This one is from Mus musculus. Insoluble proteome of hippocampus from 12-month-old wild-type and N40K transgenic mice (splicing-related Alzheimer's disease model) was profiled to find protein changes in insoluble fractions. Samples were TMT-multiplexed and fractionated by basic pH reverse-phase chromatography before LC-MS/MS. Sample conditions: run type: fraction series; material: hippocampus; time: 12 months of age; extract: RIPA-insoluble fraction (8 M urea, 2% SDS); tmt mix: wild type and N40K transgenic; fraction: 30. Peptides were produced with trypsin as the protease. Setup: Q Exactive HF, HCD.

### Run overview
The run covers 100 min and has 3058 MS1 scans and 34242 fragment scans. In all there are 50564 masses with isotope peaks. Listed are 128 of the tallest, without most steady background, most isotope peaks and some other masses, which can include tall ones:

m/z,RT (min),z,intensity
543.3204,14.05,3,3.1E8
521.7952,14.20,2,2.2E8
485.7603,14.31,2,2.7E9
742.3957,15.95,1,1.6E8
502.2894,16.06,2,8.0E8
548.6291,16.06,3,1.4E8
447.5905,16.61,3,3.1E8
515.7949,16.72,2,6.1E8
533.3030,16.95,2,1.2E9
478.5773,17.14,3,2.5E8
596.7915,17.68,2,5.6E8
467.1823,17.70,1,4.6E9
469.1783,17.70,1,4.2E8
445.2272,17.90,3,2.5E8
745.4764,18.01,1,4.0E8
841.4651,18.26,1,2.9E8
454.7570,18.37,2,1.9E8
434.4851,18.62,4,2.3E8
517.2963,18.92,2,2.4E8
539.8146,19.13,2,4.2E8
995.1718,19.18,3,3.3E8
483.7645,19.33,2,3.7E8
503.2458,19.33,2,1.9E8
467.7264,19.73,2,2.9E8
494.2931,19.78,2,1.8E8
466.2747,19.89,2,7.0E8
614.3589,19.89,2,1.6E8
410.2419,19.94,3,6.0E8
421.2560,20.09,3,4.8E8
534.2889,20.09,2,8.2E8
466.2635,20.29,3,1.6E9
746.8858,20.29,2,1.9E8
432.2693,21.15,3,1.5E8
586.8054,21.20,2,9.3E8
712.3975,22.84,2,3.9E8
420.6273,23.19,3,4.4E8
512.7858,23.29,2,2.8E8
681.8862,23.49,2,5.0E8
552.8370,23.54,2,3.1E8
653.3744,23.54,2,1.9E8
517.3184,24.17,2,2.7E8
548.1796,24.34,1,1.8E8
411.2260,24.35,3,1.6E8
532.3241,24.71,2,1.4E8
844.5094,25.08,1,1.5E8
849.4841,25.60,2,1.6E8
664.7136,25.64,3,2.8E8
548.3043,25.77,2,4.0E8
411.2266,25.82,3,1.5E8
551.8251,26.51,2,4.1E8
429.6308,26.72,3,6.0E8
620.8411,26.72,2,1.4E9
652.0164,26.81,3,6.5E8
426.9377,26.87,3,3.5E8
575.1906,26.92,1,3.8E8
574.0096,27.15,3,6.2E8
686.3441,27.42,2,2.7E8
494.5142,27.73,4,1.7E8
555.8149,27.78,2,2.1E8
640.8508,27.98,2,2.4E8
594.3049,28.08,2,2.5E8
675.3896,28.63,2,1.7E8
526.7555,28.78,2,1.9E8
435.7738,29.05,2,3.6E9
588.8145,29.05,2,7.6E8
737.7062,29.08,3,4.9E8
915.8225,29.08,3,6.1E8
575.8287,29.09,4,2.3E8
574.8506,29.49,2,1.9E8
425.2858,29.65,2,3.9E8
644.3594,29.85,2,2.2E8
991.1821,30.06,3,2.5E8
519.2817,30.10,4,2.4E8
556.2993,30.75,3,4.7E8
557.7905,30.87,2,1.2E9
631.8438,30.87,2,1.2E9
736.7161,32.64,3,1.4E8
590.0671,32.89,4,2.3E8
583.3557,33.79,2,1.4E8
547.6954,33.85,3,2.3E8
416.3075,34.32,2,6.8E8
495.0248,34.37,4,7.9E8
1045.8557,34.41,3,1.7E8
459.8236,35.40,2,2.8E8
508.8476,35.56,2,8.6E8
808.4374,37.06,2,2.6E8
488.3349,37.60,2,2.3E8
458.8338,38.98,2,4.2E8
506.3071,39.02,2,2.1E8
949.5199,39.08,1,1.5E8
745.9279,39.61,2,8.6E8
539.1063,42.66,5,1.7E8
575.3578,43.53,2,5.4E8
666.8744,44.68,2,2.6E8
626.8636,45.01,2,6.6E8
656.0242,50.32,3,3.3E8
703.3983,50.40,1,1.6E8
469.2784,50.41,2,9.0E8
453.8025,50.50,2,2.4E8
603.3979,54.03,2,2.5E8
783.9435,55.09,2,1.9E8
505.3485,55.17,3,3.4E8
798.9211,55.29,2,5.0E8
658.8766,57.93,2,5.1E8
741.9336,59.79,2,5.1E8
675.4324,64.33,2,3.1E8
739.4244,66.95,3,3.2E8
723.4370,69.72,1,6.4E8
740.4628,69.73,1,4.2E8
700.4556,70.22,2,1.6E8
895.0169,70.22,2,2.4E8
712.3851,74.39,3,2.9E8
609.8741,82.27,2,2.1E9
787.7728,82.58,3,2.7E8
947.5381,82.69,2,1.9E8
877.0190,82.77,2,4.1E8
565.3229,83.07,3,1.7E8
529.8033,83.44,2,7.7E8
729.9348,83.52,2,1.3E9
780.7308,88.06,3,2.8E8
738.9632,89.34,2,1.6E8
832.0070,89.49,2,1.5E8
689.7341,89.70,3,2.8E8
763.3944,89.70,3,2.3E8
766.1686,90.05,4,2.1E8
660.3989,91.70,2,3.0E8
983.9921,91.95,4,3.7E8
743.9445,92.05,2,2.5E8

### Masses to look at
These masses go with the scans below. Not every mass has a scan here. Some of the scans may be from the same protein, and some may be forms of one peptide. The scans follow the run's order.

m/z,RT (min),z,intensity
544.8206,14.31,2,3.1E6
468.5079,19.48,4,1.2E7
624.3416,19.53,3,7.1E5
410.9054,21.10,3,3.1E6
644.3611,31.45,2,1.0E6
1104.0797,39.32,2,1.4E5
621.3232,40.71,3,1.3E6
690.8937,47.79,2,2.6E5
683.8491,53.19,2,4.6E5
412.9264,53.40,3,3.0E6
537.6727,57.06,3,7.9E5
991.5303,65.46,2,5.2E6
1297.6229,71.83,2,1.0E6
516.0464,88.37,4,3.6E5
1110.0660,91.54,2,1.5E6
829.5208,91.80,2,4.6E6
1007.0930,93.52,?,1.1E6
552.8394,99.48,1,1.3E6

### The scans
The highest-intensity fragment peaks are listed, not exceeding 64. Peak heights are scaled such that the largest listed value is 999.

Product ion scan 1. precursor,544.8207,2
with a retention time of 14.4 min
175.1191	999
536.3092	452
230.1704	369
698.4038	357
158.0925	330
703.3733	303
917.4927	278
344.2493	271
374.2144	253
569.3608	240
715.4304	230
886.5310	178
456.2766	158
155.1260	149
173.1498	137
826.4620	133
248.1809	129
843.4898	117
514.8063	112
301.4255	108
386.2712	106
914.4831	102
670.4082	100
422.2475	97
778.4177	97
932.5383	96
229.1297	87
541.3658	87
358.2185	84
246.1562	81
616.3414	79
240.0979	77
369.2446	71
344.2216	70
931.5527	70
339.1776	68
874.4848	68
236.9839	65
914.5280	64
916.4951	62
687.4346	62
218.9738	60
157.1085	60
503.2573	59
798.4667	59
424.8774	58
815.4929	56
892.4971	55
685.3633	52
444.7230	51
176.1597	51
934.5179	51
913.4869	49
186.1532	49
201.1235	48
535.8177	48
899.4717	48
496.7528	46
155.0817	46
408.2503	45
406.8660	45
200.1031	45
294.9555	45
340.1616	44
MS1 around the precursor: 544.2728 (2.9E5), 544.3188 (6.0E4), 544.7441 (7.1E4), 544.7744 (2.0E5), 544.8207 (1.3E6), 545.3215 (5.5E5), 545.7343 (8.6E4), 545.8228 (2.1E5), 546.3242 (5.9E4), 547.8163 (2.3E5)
Rank 1: (+229.16)-RSLEQAR
Posterior probability: 0.99
From: Citron Rho-interacting kinase (Cit, P49025)
Assigned peaks: y1 at 175.1191, p-NH3²⁺ at 536.3092, cleaved tag at 230.1704, b4-NH3 at 698.4038, y1-NH3 at 158.0925, y6 at 703.3733, y3 at 374.2144, b3-NH3 at 569.3608, b4 at 715.4304, a6 at 886.5310, b2-NH3 at 456.2766, b5-NH3 at 826.4620, b5 at 843.4898, b1 at 386.2712, b5²⁺ at 422.2475, y2-NH3 at 229.1297, b4²⁺ at 358.2185, y2 at 246.1562, y5 at 616.3414, b6 at 914.5280, a4 at 687.4346, y1-H2O at 157.1085, y4 at 503.2573, a5 at 815.4929, y6-H2O at 685.3633, int(SL) at 201.1235, p-H2O²⁺ at 535.8177, int(QA) at 200.1031

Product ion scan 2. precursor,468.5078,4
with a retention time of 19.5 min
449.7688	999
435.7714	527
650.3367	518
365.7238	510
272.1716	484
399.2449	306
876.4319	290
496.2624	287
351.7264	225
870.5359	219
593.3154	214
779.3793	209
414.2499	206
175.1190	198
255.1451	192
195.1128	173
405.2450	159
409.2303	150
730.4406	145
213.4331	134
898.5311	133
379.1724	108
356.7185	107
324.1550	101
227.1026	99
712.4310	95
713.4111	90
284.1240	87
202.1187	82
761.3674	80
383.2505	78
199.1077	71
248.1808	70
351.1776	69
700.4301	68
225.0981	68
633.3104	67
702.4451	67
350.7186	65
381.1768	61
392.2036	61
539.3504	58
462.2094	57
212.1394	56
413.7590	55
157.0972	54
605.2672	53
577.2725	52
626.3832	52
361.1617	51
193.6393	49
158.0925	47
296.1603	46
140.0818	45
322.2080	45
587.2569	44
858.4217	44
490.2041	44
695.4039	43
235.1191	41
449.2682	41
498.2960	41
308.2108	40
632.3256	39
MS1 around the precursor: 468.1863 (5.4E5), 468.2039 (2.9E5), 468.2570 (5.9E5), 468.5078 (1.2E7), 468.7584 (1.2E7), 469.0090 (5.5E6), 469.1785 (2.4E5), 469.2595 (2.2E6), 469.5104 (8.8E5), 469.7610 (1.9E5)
Rank 1: (+229.16)-RVASSPAPPEGPSHPR
Posterior probability: 0.99
From: Citron Rho-interacting kinase (Cit, P49025)
Assigned peaks: b7²⁺ at 449.7688, y6 at 650.3367, b5²⁺ at 365.7238, y2 at 272.1716, y8 at 876.4319, y4 at 496.2624, a7 at 870.5359, y5 at 593.3154, y7 at 779.3793, b6²⁺ at 414.2499, y1 at 175.1190, y2-NH3 at 255.1451, int(PP) at 195.1128, b6-H2O²⁺ at 405.2450, y3 at 409.2303, b5 at 730.4406, b7 at 898.5311, int(GPSH) at 379.1724, b5-H2O²⁺ at 356.7185, int(PPE) at 324.1550, int(PE) at 227.1026, b5-H2O at 712.4310, b5-NH3 at 713.4111, int(PEG) at 284.1240, y7-H2O at 761.3674, int(PE-CO) at 199.1077, int(SH) at 225.0981, y6-NH3 at 633.3104, a5 at 702.4451, int(PPEG) at 381.1768, y3-NH3 at 392.2036, b3-NH3 at 539.3504, int(PEGPSH) at 605.2672, b4-NH3 at 626.3832, b1²⁺ at 193.6393, y1-NH3 at 158.0925, b4²⁺ at 322.2080, y8-H2O at 858.4217, int(HP) at 235.1191, b8²⁺ at 498.2960, y6-H2O at 632.3256

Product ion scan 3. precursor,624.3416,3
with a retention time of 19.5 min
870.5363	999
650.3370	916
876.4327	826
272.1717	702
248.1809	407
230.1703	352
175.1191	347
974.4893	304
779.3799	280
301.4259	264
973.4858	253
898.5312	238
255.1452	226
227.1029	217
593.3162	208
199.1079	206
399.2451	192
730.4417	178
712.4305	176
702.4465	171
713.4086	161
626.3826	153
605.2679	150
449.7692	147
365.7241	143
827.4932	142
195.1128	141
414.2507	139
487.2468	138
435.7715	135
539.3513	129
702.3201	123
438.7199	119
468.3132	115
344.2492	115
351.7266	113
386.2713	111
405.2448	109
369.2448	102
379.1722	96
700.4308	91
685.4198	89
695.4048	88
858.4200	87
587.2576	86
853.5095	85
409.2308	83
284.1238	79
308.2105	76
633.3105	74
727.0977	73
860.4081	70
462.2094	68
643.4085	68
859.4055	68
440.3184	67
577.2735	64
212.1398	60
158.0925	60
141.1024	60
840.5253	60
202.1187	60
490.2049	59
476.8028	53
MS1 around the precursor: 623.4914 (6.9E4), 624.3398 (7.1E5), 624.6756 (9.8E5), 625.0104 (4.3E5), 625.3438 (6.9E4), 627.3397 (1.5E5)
The same neutral mass as scan 2, at another charge and at about the same time. Recurring here: scan 2's b7²⁺, y1, y2, y3, y5, y6, y7 and y8.
Rank 1: (+229.16)-RVASSPAPPEGPSHPR
Posterior probability: 0.99
From: Citron Rho-interacting kinase (Cit, P49025)
Assigned peaks: a7 at 870.5363, y6 at 650.3370, y8 at 876.4327, y2 at 272.1717, cleaved tag at 230.1703, y1 at 175.1191, y9 M+1 at 974.4893, y7 at 779.3799, y9 at 973.4858, b7 at 898.5312, y2-NH3 at 255.1452, int(PE) at 227.1029, y5 at 593.3162, int(PE-CO) at 199.1079, b5 at 730.4417, b5-H2O at 712.4305, a5 at 702.4465, b5-NH3 at 713.4086, b4-NH3 at 626.3826, int(PEGPSH) at 605.2679, b7²⁺ at 449.7692, b5²⁺ at 365.7241, b6 at 827.4932, int(PP) at 195.1128, b6²⁺ at 414.2507, y9²⁺ at 487.2468, b3-NH3 at 539.3513, y8²⁺ at 438.7199, b2-NH3 at 468.3132, b1 at 386.2713, b6-H2O²⁺ at 405.2448, int(GPSH) at 379.1722, y8-H2O at 858.4200, y3 at 409.2308, int(PEG) at 284.1238, y6-NH3 at 633.3105, y8-NH3 M+1 at 860.4081, b4 at 643.4085, y8-NH3 at 859.4055, y1-NH3 at 158.0925

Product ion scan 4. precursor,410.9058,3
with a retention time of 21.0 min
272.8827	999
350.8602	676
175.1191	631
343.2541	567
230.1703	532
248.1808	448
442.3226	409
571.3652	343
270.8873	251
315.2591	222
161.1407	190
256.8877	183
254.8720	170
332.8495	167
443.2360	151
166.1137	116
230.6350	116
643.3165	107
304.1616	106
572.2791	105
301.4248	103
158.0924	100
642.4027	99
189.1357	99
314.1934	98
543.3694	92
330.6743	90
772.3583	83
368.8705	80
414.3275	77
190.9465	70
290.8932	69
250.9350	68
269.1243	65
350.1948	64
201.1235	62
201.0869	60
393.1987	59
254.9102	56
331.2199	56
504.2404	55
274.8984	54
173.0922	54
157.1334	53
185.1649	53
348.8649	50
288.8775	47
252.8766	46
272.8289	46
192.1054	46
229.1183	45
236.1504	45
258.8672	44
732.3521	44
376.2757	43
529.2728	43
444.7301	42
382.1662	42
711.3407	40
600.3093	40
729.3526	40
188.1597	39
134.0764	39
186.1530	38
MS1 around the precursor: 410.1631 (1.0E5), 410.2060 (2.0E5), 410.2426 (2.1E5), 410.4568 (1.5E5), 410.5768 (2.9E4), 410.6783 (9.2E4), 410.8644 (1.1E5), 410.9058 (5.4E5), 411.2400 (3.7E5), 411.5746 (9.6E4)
Rank 1: (+229.16)-LVEAEERR
Posterior probability: 0.99
From: Citron Rho-interacting kinase (Cit, P49025)
Assigned peaks: y1 at 175.1191, b1 at 343.2541, cleaved tag at 230.1703, b2 at 442.3226, b3 at 571.3652, a1 at 315.2591, y3-NH3 at 443.2360, y2²⁺ at 166.1137, y3²⁺ at 230.6350, y5-NH3 at 643.3165, y4-NH3 at 572.2791, y1-NH3 at 158.0924, b4 at 642.4027, y2-NH3 at 314.1934, a3 at 543.3694, y5²⁺ at 330.6743, y6-NH3 at 772.3583, a2 at 414.3275, y2 at 331.2199, y7²⁺ at 444.7301

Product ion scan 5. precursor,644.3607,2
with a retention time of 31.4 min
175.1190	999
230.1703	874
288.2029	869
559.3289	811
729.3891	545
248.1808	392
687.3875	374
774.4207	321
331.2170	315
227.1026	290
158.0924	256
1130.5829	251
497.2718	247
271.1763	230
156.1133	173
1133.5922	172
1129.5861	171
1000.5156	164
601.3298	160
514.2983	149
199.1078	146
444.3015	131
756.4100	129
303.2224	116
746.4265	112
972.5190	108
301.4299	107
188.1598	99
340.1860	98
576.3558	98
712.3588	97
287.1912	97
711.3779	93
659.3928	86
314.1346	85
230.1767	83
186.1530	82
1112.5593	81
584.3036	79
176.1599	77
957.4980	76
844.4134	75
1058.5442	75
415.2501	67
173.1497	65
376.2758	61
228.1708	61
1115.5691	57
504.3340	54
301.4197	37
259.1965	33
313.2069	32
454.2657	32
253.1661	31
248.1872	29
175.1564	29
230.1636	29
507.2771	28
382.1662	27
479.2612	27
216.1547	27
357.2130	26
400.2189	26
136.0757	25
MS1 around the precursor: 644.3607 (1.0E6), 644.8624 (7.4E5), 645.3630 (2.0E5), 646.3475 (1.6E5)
Rank 1: (+229.16)-TLDQSPELR
Posterior probability: 0.99
From: Serine/threonine-protein kinase mTOR (Mtor, Q9JLN9)
Assigned peaks: y1 at 175.1190, cleaved tag at 230.1703, y2 at 288.2029, b3 at 559.3289, y6 at 729.3891, b4 at 687.3875, b5 at 774.4207, b1 at 331.2170, int(PE) at 227.1026, y1-NH3 at 158.0924, y4-NH3 at 497.2718, y2-NH3 at 271.1763, b7 at 1000.5156, y5 at 601.3298, y4 at 514.2983, int(PE-CO) at 199.1078, b2 at 444.3015, b5-H2O at 756.4100, a1 at 303.2224, a5 at 746.4265, a7 at 972.5190, int(PEL) at 340.1860, y6-NH3 at 712.3588, y6-H2O at 711.3779, a4 at 659.3928, int(SPE) at 314.1346, y5-NH3 at 584.3036, y8 at 957.4980, y7 at 844.4134, y3-NH3 at 400.2189

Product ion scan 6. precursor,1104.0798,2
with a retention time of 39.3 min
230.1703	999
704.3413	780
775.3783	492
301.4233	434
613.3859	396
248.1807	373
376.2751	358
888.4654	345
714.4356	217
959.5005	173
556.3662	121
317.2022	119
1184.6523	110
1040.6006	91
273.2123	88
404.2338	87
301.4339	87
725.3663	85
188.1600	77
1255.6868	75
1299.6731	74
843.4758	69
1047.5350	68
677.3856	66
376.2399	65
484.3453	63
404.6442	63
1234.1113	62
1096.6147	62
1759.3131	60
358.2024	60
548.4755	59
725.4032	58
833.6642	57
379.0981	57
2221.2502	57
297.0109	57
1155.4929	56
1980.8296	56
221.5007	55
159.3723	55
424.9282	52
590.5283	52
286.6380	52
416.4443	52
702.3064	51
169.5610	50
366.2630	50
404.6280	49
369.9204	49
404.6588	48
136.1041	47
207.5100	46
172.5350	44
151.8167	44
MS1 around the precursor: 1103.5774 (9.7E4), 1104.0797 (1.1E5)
Rank 1: (+229.16)-SSQGDALASGPVETGPM(+15.99)K(+229.16) selected as M+1
Posterior probability: 0.75
Lower-ranked matches: (+229.16)-SSQGDALASGPVETGP(+15.99)MK(+229.16) selected as M+1 [0.25]
The fragments leave the site open.
From: Serine/threonine-protein kinase mTOR (Mtor, Q9JLN9)
Assigned peaks, taking the likeliest candidate: cleaved tag at 230.1703, b5 at 704.3413, b6 at 775.3783, y4-CH4SO at 613.3859, y1 at 376.2751, b7 at 888.4654, y5-CH4SO at 714.4356, b8 at 959.5005, y3-CH4SO at 556.3662, b1 at 317.2022, b2 at 404.2338, b12 at 1299.6731, y6-CH4SO at 843.4758, y4 at 677.3856, a2 at 376.2399, y9-CH4SO at 1096.6147

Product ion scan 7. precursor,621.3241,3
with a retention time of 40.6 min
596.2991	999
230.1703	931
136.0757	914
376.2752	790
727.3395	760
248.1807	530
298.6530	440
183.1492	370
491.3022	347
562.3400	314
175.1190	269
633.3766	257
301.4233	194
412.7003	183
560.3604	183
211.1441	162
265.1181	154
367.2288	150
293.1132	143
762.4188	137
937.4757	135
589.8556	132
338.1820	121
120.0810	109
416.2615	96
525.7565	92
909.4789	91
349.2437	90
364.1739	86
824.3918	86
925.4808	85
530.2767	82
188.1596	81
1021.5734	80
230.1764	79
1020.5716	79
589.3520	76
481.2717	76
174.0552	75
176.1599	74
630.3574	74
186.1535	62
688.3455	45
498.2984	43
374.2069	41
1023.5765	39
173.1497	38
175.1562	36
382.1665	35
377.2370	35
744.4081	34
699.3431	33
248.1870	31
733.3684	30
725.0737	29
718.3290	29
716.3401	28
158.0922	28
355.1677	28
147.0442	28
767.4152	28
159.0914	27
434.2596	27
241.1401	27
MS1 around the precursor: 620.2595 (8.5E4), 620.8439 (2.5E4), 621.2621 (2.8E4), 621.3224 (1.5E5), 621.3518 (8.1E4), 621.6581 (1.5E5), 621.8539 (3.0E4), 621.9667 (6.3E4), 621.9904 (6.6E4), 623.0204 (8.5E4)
Rank 1: (+229.16)-HNDMPIYEAADK(+229.16)
Posterior probability: 0.99
From: E3 ubiquitin-protein ligase UBR4 (Ubr4, A2AN08)
Assigned peaks: b3 at 596.2991, cleaved tag at 230.1703, immonium Y at 136.0757, y1 at 376.2752, b4 at 727.3395, b3²⁺ at 298.6530, int(PI-CO) at 183.1492, y2 at 491.3022, y3 at 562.3400, y4 at 633.3766, b5²⁺ at 412.7003, int(PI) at 211.1441, int(YE-CO) at 265.1181, b1 at 367.2288, int(YE) at 293.1132, y5 at 762.4188, b6 at 937.4757, a6 at 909.4789, b4²⁺ at 364.1739, b5 at 824.3918, y6 at 925.4808, b2 at 481.2717, int(PIY) at 374.2069, y5-H2O at 744.4081, a4 at 699.3431, b4-H2O²⁺ at 355.1677, b2²⁺ at 241.1401

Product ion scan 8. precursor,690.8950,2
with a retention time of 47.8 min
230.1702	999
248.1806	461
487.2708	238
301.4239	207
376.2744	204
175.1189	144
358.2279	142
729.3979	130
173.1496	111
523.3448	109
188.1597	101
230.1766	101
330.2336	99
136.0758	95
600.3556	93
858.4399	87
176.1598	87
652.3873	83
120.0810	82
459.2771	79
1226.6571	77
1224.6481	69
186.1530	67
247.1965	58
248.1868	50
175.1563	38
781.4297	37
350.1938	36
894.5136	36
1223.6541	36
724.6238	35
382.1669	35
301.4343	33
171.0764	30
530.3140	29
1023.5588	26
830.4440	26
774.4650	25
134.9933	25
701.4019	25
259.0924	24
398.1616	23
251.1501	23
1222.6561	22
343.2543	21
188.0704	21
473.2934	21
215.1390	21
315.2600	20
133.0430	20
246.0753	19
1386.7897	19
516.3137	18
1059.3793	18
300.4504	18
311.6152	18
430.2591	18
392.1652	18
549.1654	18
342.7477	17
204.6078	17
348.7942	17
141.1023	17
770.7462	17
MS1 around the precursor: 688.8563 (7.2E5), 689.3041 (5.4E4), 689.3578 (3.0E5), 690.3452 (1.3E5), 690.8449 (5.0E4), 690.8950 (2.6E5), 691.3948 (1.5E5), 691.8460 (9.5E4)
Rank 1: (+229.16)-QELEEFK(+229.16)
Posterior probability: 0.99
From: Protein PET100 homolog, mitochondrial (Pet100, P0DJE0)
Assigned peaks: cleaved tag at 230.1702, b2 at 487.2708, y1 at 376.2744, b1 at 358.2279, b4 at 729.3979, y2 at 523.3448, a1 at 330.2336, b3 at 600.3556, b5 at 858.4399, y3 at 652.3873, immonium F at 120.0810, a2 at 459.2771, y4 at 781.4297, y5 at 894.5136, y6 at 1023.5588, a5 at 830.4440, a4 at 701.4019

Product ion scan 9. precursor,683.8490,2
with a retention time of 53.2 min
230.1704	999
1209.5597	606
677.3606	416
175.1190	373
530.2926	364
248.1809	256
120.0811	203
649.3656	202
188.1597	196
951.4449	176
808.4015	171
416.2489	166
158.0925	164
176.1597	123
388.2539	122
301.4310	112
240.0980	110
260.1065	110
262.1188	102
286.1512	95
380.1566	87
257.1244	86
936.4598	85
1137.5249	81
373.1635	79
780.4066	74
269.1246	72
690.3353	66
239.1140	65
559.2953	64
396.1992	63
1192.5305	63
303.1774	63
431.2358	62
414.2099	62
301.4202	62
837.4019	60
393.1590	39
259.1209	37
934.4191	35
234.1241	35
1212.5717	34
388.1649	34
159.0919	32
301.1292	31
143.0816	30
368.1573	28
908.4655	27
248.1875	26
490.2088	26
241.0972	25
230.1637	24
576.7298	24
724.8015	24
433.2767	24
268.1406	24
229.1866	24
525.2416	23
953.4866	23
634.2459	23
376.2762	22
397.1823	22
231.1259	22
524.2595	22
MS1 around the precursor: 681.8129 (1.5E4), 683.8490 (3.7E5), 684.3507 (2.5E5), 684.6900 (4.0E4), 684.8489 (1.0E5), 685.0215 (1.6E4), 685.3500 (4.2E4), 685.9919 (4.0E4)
Rank 1: (+229.16)-WNFMQQQR
Posterior probability: 0.99
Assigned peaks: cleaved tag at 230.1704, b3 at 677.3606, y1 at 175.1190, b2 at 530.2926, immonium F at 120.0811, a3 at 649.3656, y7 at 951.4449, b4 at 808.4015, b1 at 416.2489, y1-NH3 at 158.0925, a1 at 388.2539, int(MQ) at 260.1065, int(NF) at 262.1188, y2-NH3 at 286.1512, int(QQ) at 257.1244, b5 at 936.4598, a4 at 780.4066, y5 at 690.3353, y4 at 559.2953, y2 at 303.1774, y3 at 431.2358, y3-NH3 at 414.2099, y6 at 837.4019, int(NFM) at 393.1590, y7-NH3 at 934.4191, int(NF-CO) at 234.1241, int(MQQ) at 388.1649, immonium W at 159.0919, a5 at 908.4655

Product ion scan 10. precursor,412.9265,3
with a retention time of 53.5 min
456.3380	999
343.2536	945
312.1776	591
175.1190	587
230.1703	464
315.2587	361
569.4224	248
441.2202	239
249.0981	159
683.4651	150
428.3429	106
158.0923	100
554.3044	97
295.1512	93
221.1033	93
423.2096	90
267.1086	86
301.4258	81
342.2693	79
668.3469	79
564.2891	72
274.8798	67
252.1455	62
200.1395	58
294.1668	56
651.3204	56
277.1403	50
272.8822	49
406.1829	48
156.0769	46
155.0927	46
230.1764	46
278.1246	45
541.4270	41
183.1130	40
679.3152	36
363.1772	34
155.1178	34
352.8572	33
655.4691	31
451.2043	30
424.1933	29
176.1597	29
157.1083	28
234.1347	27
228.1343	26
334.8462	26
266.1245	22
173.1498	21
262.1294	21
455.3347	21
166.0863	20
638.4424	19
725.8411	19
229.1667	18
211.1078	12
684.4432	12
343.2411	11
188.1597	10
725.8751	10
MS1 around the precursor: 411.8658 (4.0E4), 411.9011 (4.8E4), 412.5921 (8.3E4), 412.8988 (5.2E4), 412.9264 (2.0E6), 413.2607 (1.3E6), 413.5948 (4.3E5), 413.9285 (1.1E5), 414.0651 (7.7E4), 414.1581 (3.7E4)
Rank 1: (+229.16)-ILLNIEHR
Posterior probability: 0.99
From: Serine/threonine-protein kinase mTOR (Mtor, Q9JLN9)
Assigned peaks: b2 at 456.3380, b1 at 343.2536, y2 at 312.1776, y1 at 175.1190, cleaved tag at 230.1703, a1 at 315.2587, b3 at 569.4224, y3 at 441.2202, int(EH-H2O) at 249.0981, b4 at 683.4651, a2 at 428.3429, y1-NH3 at 158.0923, y4 at 554.3044, y2-NH3 at 295.1512, y3-H2O at 423.2096, int(EH) at 267.1086, y5 at 668.3469, int(LN-CO) at 200.1395, y2-H2O at 294.1668, y5-NH3 at 651.3204, a3 at 541.4270, a4 at 655.4691, y3-NH3 at 424.1933, y1-H2O at 157.1083, int(LN) at 228.1343

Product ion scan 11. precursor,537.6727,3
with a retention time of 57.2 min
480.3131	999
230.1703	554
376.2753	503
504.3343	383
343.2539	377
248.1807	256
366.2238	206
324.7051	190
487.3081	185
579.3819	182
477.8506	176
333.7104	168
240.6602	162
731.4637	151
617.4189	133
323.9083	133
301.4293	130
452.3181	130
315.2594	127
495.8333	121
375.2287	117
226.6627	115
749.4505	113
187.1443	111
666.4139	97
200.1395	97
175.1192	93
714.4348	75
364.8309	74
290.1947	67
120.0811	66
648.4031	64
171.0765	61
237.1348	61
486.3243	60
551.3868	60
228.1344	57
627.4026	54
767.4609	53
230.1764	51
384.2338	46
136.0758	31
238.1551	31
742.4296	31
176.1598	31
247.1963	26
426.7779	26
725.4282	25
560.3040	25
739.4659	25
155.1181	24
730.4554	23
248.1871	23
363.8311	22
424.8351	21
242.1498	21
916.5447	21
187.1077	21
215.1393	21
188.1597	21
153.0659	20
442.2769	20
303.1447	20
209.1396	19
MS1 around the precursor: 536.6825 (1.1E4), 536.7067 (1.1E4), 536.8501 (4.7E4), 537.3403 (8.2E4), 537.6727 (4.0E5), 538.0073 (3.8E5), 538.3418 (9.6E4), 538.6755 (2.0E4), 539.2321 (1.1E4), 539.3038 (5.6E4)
Rank 1: (+229.16)-LHVSTINLQK(+229.16)
Posterior probability: 0.99
From: Serine/threonine-protein kinase mTOR (Mtor, Q9JLN9)
Assigned peaks: b2 at 480.3131, cleaved tag at 230.1703, y1 at 376.2753, y2 at 504.3343, b1 at 343.2539, b4-H2O²⁺ at 324.7051, y2-NH3 at 487.3081, b3 at 579.3819, b4²⁺ at 333.7104, b2²⁺ at 240.6602, y4 at 731.4637, y3 at 617.4189, a2 at 452.3181, a1 at 315.2594, b5-H2O²⁺ at 375.2287, b5-H2O at 749.4505, int(TI-CO) at 187.1443, b4 at 666.4139, int(IN-CO) at 200.1395, y4-NH3 at 714.4348, b3²⁺ at 290.1947, b4-H2O at 648.4031, int(HV) at 237.1348, y2-H2O at 486.3243, a3 at 551.3868, int(IN) at 228.1344, b5 at 767.4609, b5²⁺ at 384.2338, a5 at 739.4659, int(LQ) at 242.1498, int(VS) at 187.1077, int(TI) at 215.1393, int(HV-CO) at 209.1396

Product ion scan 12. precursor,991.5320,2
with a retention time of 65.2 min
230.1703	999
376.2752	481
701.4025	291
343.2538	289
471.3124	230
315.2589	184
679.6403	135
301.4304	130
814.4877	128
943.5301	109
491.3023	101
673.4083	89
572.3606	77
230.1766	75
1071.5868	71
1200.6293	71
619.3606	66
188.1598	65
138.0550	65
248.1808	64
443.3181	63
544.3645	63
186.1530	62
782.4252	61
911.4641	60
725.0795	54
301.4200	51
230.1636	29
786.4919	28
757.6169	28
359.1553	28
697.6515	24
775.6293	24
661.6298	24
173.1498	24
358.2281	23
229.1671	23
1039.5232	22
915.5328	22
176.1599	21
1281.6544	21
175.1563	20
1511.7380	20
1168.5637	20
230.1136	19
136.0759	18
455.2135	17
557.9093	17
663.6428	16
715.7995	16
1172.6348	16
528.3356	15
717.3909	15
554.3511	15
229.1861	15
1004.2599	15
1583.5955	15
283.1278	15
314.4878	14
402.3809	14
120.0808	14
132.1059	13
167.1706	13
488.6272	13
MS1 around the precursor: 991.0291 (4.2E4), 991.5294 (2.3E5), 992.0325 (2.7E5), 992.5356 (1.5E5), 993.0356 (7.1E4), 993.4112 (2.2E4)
Rank 1: (+229.16)-LQTELEQEYQDK(+229.16)
Posterior probability: 0.99
From: 1-phosphatidylinositol 4,5-bisphosphate phosphodiesterase beta-1 (Plcb1, Q9Z1B3)
Assigned peaks: cleaved tag at 230.1703, y1 at 376.2752, b4 at 701.4025, b1 at 343.2538, b2 at 471.3124, a1 at 315.2589, b5 at 814.4877, b6 at 943.5301, y2 at 491.3023, a4 at 673.4083, b3 at 572.3606, b7 at 1071.5868, b8 at 1200.6293, y3 at 619.3606, a2 at 443.3181, a3 at 544.3645, y4 at 782.4252, y5 at 911.4641, a5 at 786.4919, int(QTE) at 359.1553, y6 at 1039.5232, a6 at 915.5328, y8 at 1281.6544, y10 at 1511.7380, y7 at 1168.5637, int(QT) at 230.1136, immonium Y at 136.0759, a8 at 1172.6348, b3-H2O at 554.3511

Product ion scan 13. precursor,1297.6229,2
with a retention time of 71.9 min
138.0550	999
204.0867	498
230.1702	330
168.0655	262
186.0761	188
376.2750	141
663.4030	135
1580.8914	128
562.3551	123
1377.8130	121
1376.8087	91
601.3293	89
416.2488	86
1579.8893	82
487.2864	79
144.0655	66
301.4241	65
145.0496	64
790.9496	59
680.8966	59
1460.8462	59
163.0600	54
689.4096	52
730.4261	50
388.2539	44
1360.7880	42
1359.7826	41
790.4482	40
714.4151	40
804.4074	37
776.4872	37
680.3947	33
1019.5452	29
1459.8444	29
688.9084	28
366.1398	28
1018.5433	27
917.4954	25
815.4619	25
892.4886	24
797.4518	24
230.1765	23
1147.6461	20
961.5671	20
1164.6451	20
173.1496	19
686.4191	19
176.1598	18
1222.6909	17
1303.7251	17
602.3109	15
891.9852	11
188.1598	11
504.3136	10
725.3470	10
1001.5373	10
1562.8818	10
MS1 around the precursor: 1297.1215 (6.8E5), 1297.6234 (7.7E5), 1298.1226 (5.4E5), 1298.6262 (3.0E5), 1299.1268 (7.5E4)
Rank 1: (+229.16)-WAN(+1216.42)ITWK(+229.16) selected as M+1
Posterior probability: 0.90
From: Neurofascin (Nfasc, A0A087WPX3)
Assigned peaks: ox HexNAc fragment at 138.0550, ox HexNAc at 204.0867, cleaved tag at 230.1702, ox HexNAc-2H2O at 168.0655, ox HexNAc-H2O at 186.0761, y1 at 376.2750, y3 at 663.4030, Y1 M+1 at 1580.8914, y2 at 562.3551, Y0 M+1 at 1377.8130, Y0 at 1376.8087, b3 at 601.3293, b1 at 416.2488, Y1 at 1579.8893, b2 at 487.2864, ox HexNAc fragment at 144.0655, Y1²⁺ M+1 at 790.9496, Y0²⁺ M+1 at 689.4096, a1 at 388.2539, Y1²⁺ at 790.4482, b4 at 714.4151, y4 at 776.4872, Y0²⁺ at 688.9084, ox HexHexNAc at 366.1398, b5 at 815.4619, Y2²⁺ M+1 at 892.4886, b5-H2O at 797.4518, y6 at 961.5671, a4 at 686.4191, Y2²⁺ at 891.9852, b6 at 1001.5373

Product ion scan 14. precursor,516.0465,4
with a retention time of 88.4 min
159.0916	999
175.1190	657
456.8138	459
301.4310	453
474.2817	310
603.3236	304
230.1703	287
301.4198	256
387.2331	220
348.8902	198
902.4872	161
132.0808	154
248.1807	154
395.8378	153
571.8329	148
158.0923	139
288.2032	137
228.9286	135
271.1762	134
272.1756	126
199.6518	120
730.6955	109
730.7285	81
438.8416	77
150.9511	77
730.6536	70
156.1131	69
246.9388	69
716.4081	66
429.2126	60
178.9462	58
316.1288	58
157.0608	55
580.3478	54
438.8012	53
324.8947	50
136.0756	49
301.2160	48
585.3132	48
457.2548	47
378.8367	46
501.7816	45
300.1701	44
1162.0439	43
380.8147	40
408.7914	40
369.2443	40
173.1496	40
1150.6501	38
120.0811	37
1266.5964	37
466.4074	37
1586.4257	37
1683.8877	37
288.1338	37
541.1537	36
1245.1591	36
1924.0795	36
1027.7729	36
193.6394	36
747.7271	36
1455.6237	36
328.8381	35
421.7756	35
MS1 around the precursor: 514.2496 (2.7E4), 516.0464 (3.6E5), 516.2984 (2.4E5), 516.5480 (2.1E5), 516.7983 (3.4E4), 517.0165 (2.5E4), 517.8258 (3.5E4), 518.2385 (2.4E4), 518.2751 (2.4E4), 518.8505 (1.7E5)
Rank 1: (+229.16)-RVSK(+229.16)DDWLEWLR
Posterior probability: 0.99
From: Serine/threonine-protein kinase mTOR (Mtor, Q9JLN9)
Assigned peaks: immonium W at 159.0916, y1 at 175.1190, y3 at 474.2817, y4 at 603.3236, cleaved tag at 230.1703, b6³⁺ at 387.2331, b5³⁺ at 348.8902, y6 at 902.4872, b6-NH3²⁺ at 571.8329, y1-NH3 at 158.0923, y2 at 288.2032, y2-NH3 at 271.1762, int(WL-CO) at 272.1756, y5 at 716.4081, int(WLE) at 429.2126, int(EW) at 316.1288, b6²⁺ at 580.3478, y4-H2O at 585.3132, y3-NH3 at 457.2548, int(WL) at 300.1701, int(EW-CO) at 288.1338, b1²⁺ at 193.6394

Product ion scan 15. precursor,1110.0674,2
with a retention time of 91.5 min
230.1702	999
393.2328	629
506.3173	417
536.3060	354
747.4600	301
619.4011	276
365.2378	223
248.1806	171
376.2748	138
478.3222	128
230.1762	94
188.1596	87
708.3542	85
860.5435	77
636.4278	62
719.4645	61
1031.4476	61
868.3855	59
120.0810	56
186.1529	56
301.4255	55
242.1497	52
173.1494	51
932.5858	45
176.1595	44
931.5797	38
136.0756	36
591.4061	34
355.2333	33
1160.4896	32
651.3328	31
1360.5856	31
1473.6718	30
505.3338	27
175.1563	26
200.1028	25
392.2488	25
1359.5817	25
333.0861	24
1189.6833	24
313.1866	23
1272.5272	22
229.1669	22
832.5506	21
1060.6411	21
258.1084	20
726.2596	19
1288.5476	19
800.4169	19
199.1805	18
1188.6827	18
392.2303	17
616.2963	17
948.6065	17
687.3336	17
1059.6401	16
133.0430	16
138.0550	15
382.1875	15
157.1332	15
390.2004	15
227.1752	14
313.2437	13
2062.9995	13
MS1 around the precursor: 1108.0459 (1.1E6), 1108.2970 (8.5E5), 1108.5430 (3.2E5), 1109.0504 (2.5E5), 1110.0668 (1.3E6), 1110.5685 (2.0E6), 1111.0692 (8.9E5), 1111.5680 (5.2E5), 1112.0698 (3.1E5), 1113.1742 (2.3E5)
Rank 1: (+229.16)-YILQLAQEYC(+57.02)GDC(+57.02)K(+229.16)
Posterior probability: 0.99
From: E3 ubiquitin-protein ligase UBR4 (Ubr4, A2AN08)
Assigned peaks: cleaved tag at 230.1702, b1 at 393.2328, b2 at 506.3173, y2 at 536.3060, b4 at 747.4600, b3 at 619.4011, a1 at 365.2378, y1 at 376.2748, a2 at 478.3222, y4 at 708.3542, b5 at 860.5435, a4 at 719.4645, y6 at 1031.4476, y5 at 868.3855, int(LQ) at 242.1497, b6 M+1 at 932.5858, b6 at 931.5797, immonium Y at 136.0756, a3 at 591.4061, int(ILQ) at 355.2333, y7 at 1160.4896, y3 at 651.3328, y9 M+1 at 1360.5856, int(AQ) at 200.1028, y9 at 1359.5817, int(C(+57.02)GD) at 333.0861, b8 M+1 at 1189.6833, int(QLA) at 313.1866, a5 at 832.5506, b7 M+1 at 1060.6411, int(QE) at 258.1084, y8 at 1288.5476, int(IL-CO) at 199.1805, b8 at 1188.6827, b7 at 1059.6401, immonium C(cam) at 133.0430, int(IL) at 227.1752

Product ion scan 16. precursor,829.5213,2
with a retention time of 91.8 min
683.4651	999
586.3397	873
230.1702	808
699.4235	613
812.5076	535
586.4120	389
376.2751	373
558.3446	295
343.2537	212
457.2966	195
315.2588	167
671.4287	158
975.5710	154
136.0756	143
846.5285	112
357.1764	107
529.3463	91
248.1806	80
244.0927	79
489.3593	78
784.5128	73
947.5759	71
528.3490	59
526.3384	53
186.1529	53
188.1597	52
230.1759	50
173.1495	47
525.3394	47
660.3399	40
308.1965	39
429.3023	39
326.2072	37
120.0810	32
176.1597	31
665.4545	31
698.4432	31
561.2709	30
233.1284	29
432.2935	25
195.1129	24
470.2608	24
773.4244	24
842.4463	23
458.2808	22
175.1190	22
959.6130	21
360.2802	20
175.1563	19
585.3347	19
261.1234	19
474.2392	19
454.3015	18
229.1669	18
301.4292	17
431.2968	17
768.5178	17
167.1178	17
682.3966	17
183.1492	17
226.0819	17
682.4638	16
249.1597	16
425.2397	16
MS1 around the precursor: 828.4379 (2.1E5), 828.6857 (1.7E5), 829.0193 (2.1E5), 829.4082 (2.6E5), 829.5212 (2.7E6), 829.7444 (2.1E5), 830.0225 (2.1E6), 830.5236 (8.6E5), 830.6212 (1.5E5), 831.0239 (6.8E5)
Rank 1: (+229.16)-LNEILYPPLK(+229.16)
Posterior probability: 0.99
From: 1-phosphatidylinositol 4,5-bisphosphate phosphodiesterase beta-1 (Plcb1, Q9Z1B3)
Assigned peaks: y4 at 683.4651, b3 at 586.3397, cleaved tag at 230.1702, b4 at 699.4235, b5 at 812.5076, y3 at 586.4120, y1 at 376.2751, a3 at 558.3446, b1 at 343.2537, b2 at 457.2966, a1 at 315.2588, a4 at 671.4287, b6 at 975.5710, immonium Y at 136.0756, y5 at 846.5285, int(NEI) at 357.1764, int(NE) at 244.0927, y2 at 489.3593, a5 at 784.5128, a6 at 947.5759, int(PPL) at 308.1965, a2 at 429.3023, y4-H2O at 665.4545, int(YP-CO) at 233.1284, int(PP) at 195.1129, int(NEIL) at 470.2608, y6 at 959.6130, int(YP) at 261.1234, int(PP-CO) at 167.1178, b4-NH3 at 682.3966, int(NE-H2O) at 226.0819

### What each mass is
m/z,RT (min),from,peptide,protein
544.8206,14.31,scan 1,(+229.16)-RSLEQAR,Cit
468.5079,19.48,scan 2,(+229.16)-RVASSPAPPEGPSHPR,Cit
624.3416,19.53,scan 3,(+229.16)-RVASSPAPPEGPSHPR,Cit
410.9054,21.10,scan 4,(+229.16)-LVEAEERR,Cit
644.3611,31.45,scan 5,(+229.16)-TLDQSPELR,Mtor
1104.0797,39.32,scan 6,(+229.16)-SSQGDALASGPVETGPM(+15.99)K(+229.16) selected as M+1 (site uncertain),Mtor
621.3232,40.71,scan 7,(+229.16)-HNDMPIYEAADK(+229.16),Ubr4
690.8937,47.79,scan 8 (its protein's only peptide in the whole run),(+229.16)-QELEEFK(+229.16),Pet100 (rests on one peptide)
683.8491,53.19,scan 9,(+229.16)-WNFMQQQR,-
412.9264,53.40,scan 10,(+229.16)-ILLNIEHR,Mtor
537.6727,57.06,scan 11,(+229.16)-LHVSTINLQK(+229.16),Mtor
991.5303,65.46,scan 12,(+229.16)-LQTELEQEYQDK(+229.16),Plcb1
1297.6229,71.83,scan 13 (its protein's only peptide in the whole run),(+229.16)-WAN(+1216.42)ITWK(+229.16) selected as M+1,Nfasc (rests on one peptide)
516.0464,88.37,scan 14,(+229.16)-RVSK(+229.16)DDWLEWLR,Mtor
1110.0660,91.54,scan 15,(+229.16)-YILQLAQEYC(+57.02)GDC(+57.02)K(+229.16),Ubr4
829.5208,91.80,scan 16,(+229.16)-LNEILYPPLK(+229.16),Plcb1
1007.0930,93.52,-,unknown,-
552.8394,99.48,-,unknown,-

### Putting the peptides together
- Scans 1, 2, 3 and 4: 3 peptides of Citron Rho-interacting kinase (Cit, P49025). These scans cover residues 518-524, 689-696 and 1962-1977 of its 2055 residues.
- Scans 5, 6, 10, 11 and 14: 5 peptides of Serine/threonine-protein kinase mTOR (Mtor, Q9JLN9). These scans cover residues 1162-1170, 1239-1256, 1258-1267, 1274-1285 and 2259-2266 of its 2549 residues.
- Scans 7 and 15: 2 peptides of E3 ubiquitin-protein ligase UBR4 (Ubr4, A2AN08). These scans cover residues 3792-3805 and 5126-5137 of its 5180 residues.
- Scans 12 and 16: 2 peptides of 1-phosphatidylinositol 4,5-bisphosphate phosphodiesterase beta-1 (Plcb1, Q9Z1B3). These scans cover residues 258-267 and 1142-1153 of its 1216 residues.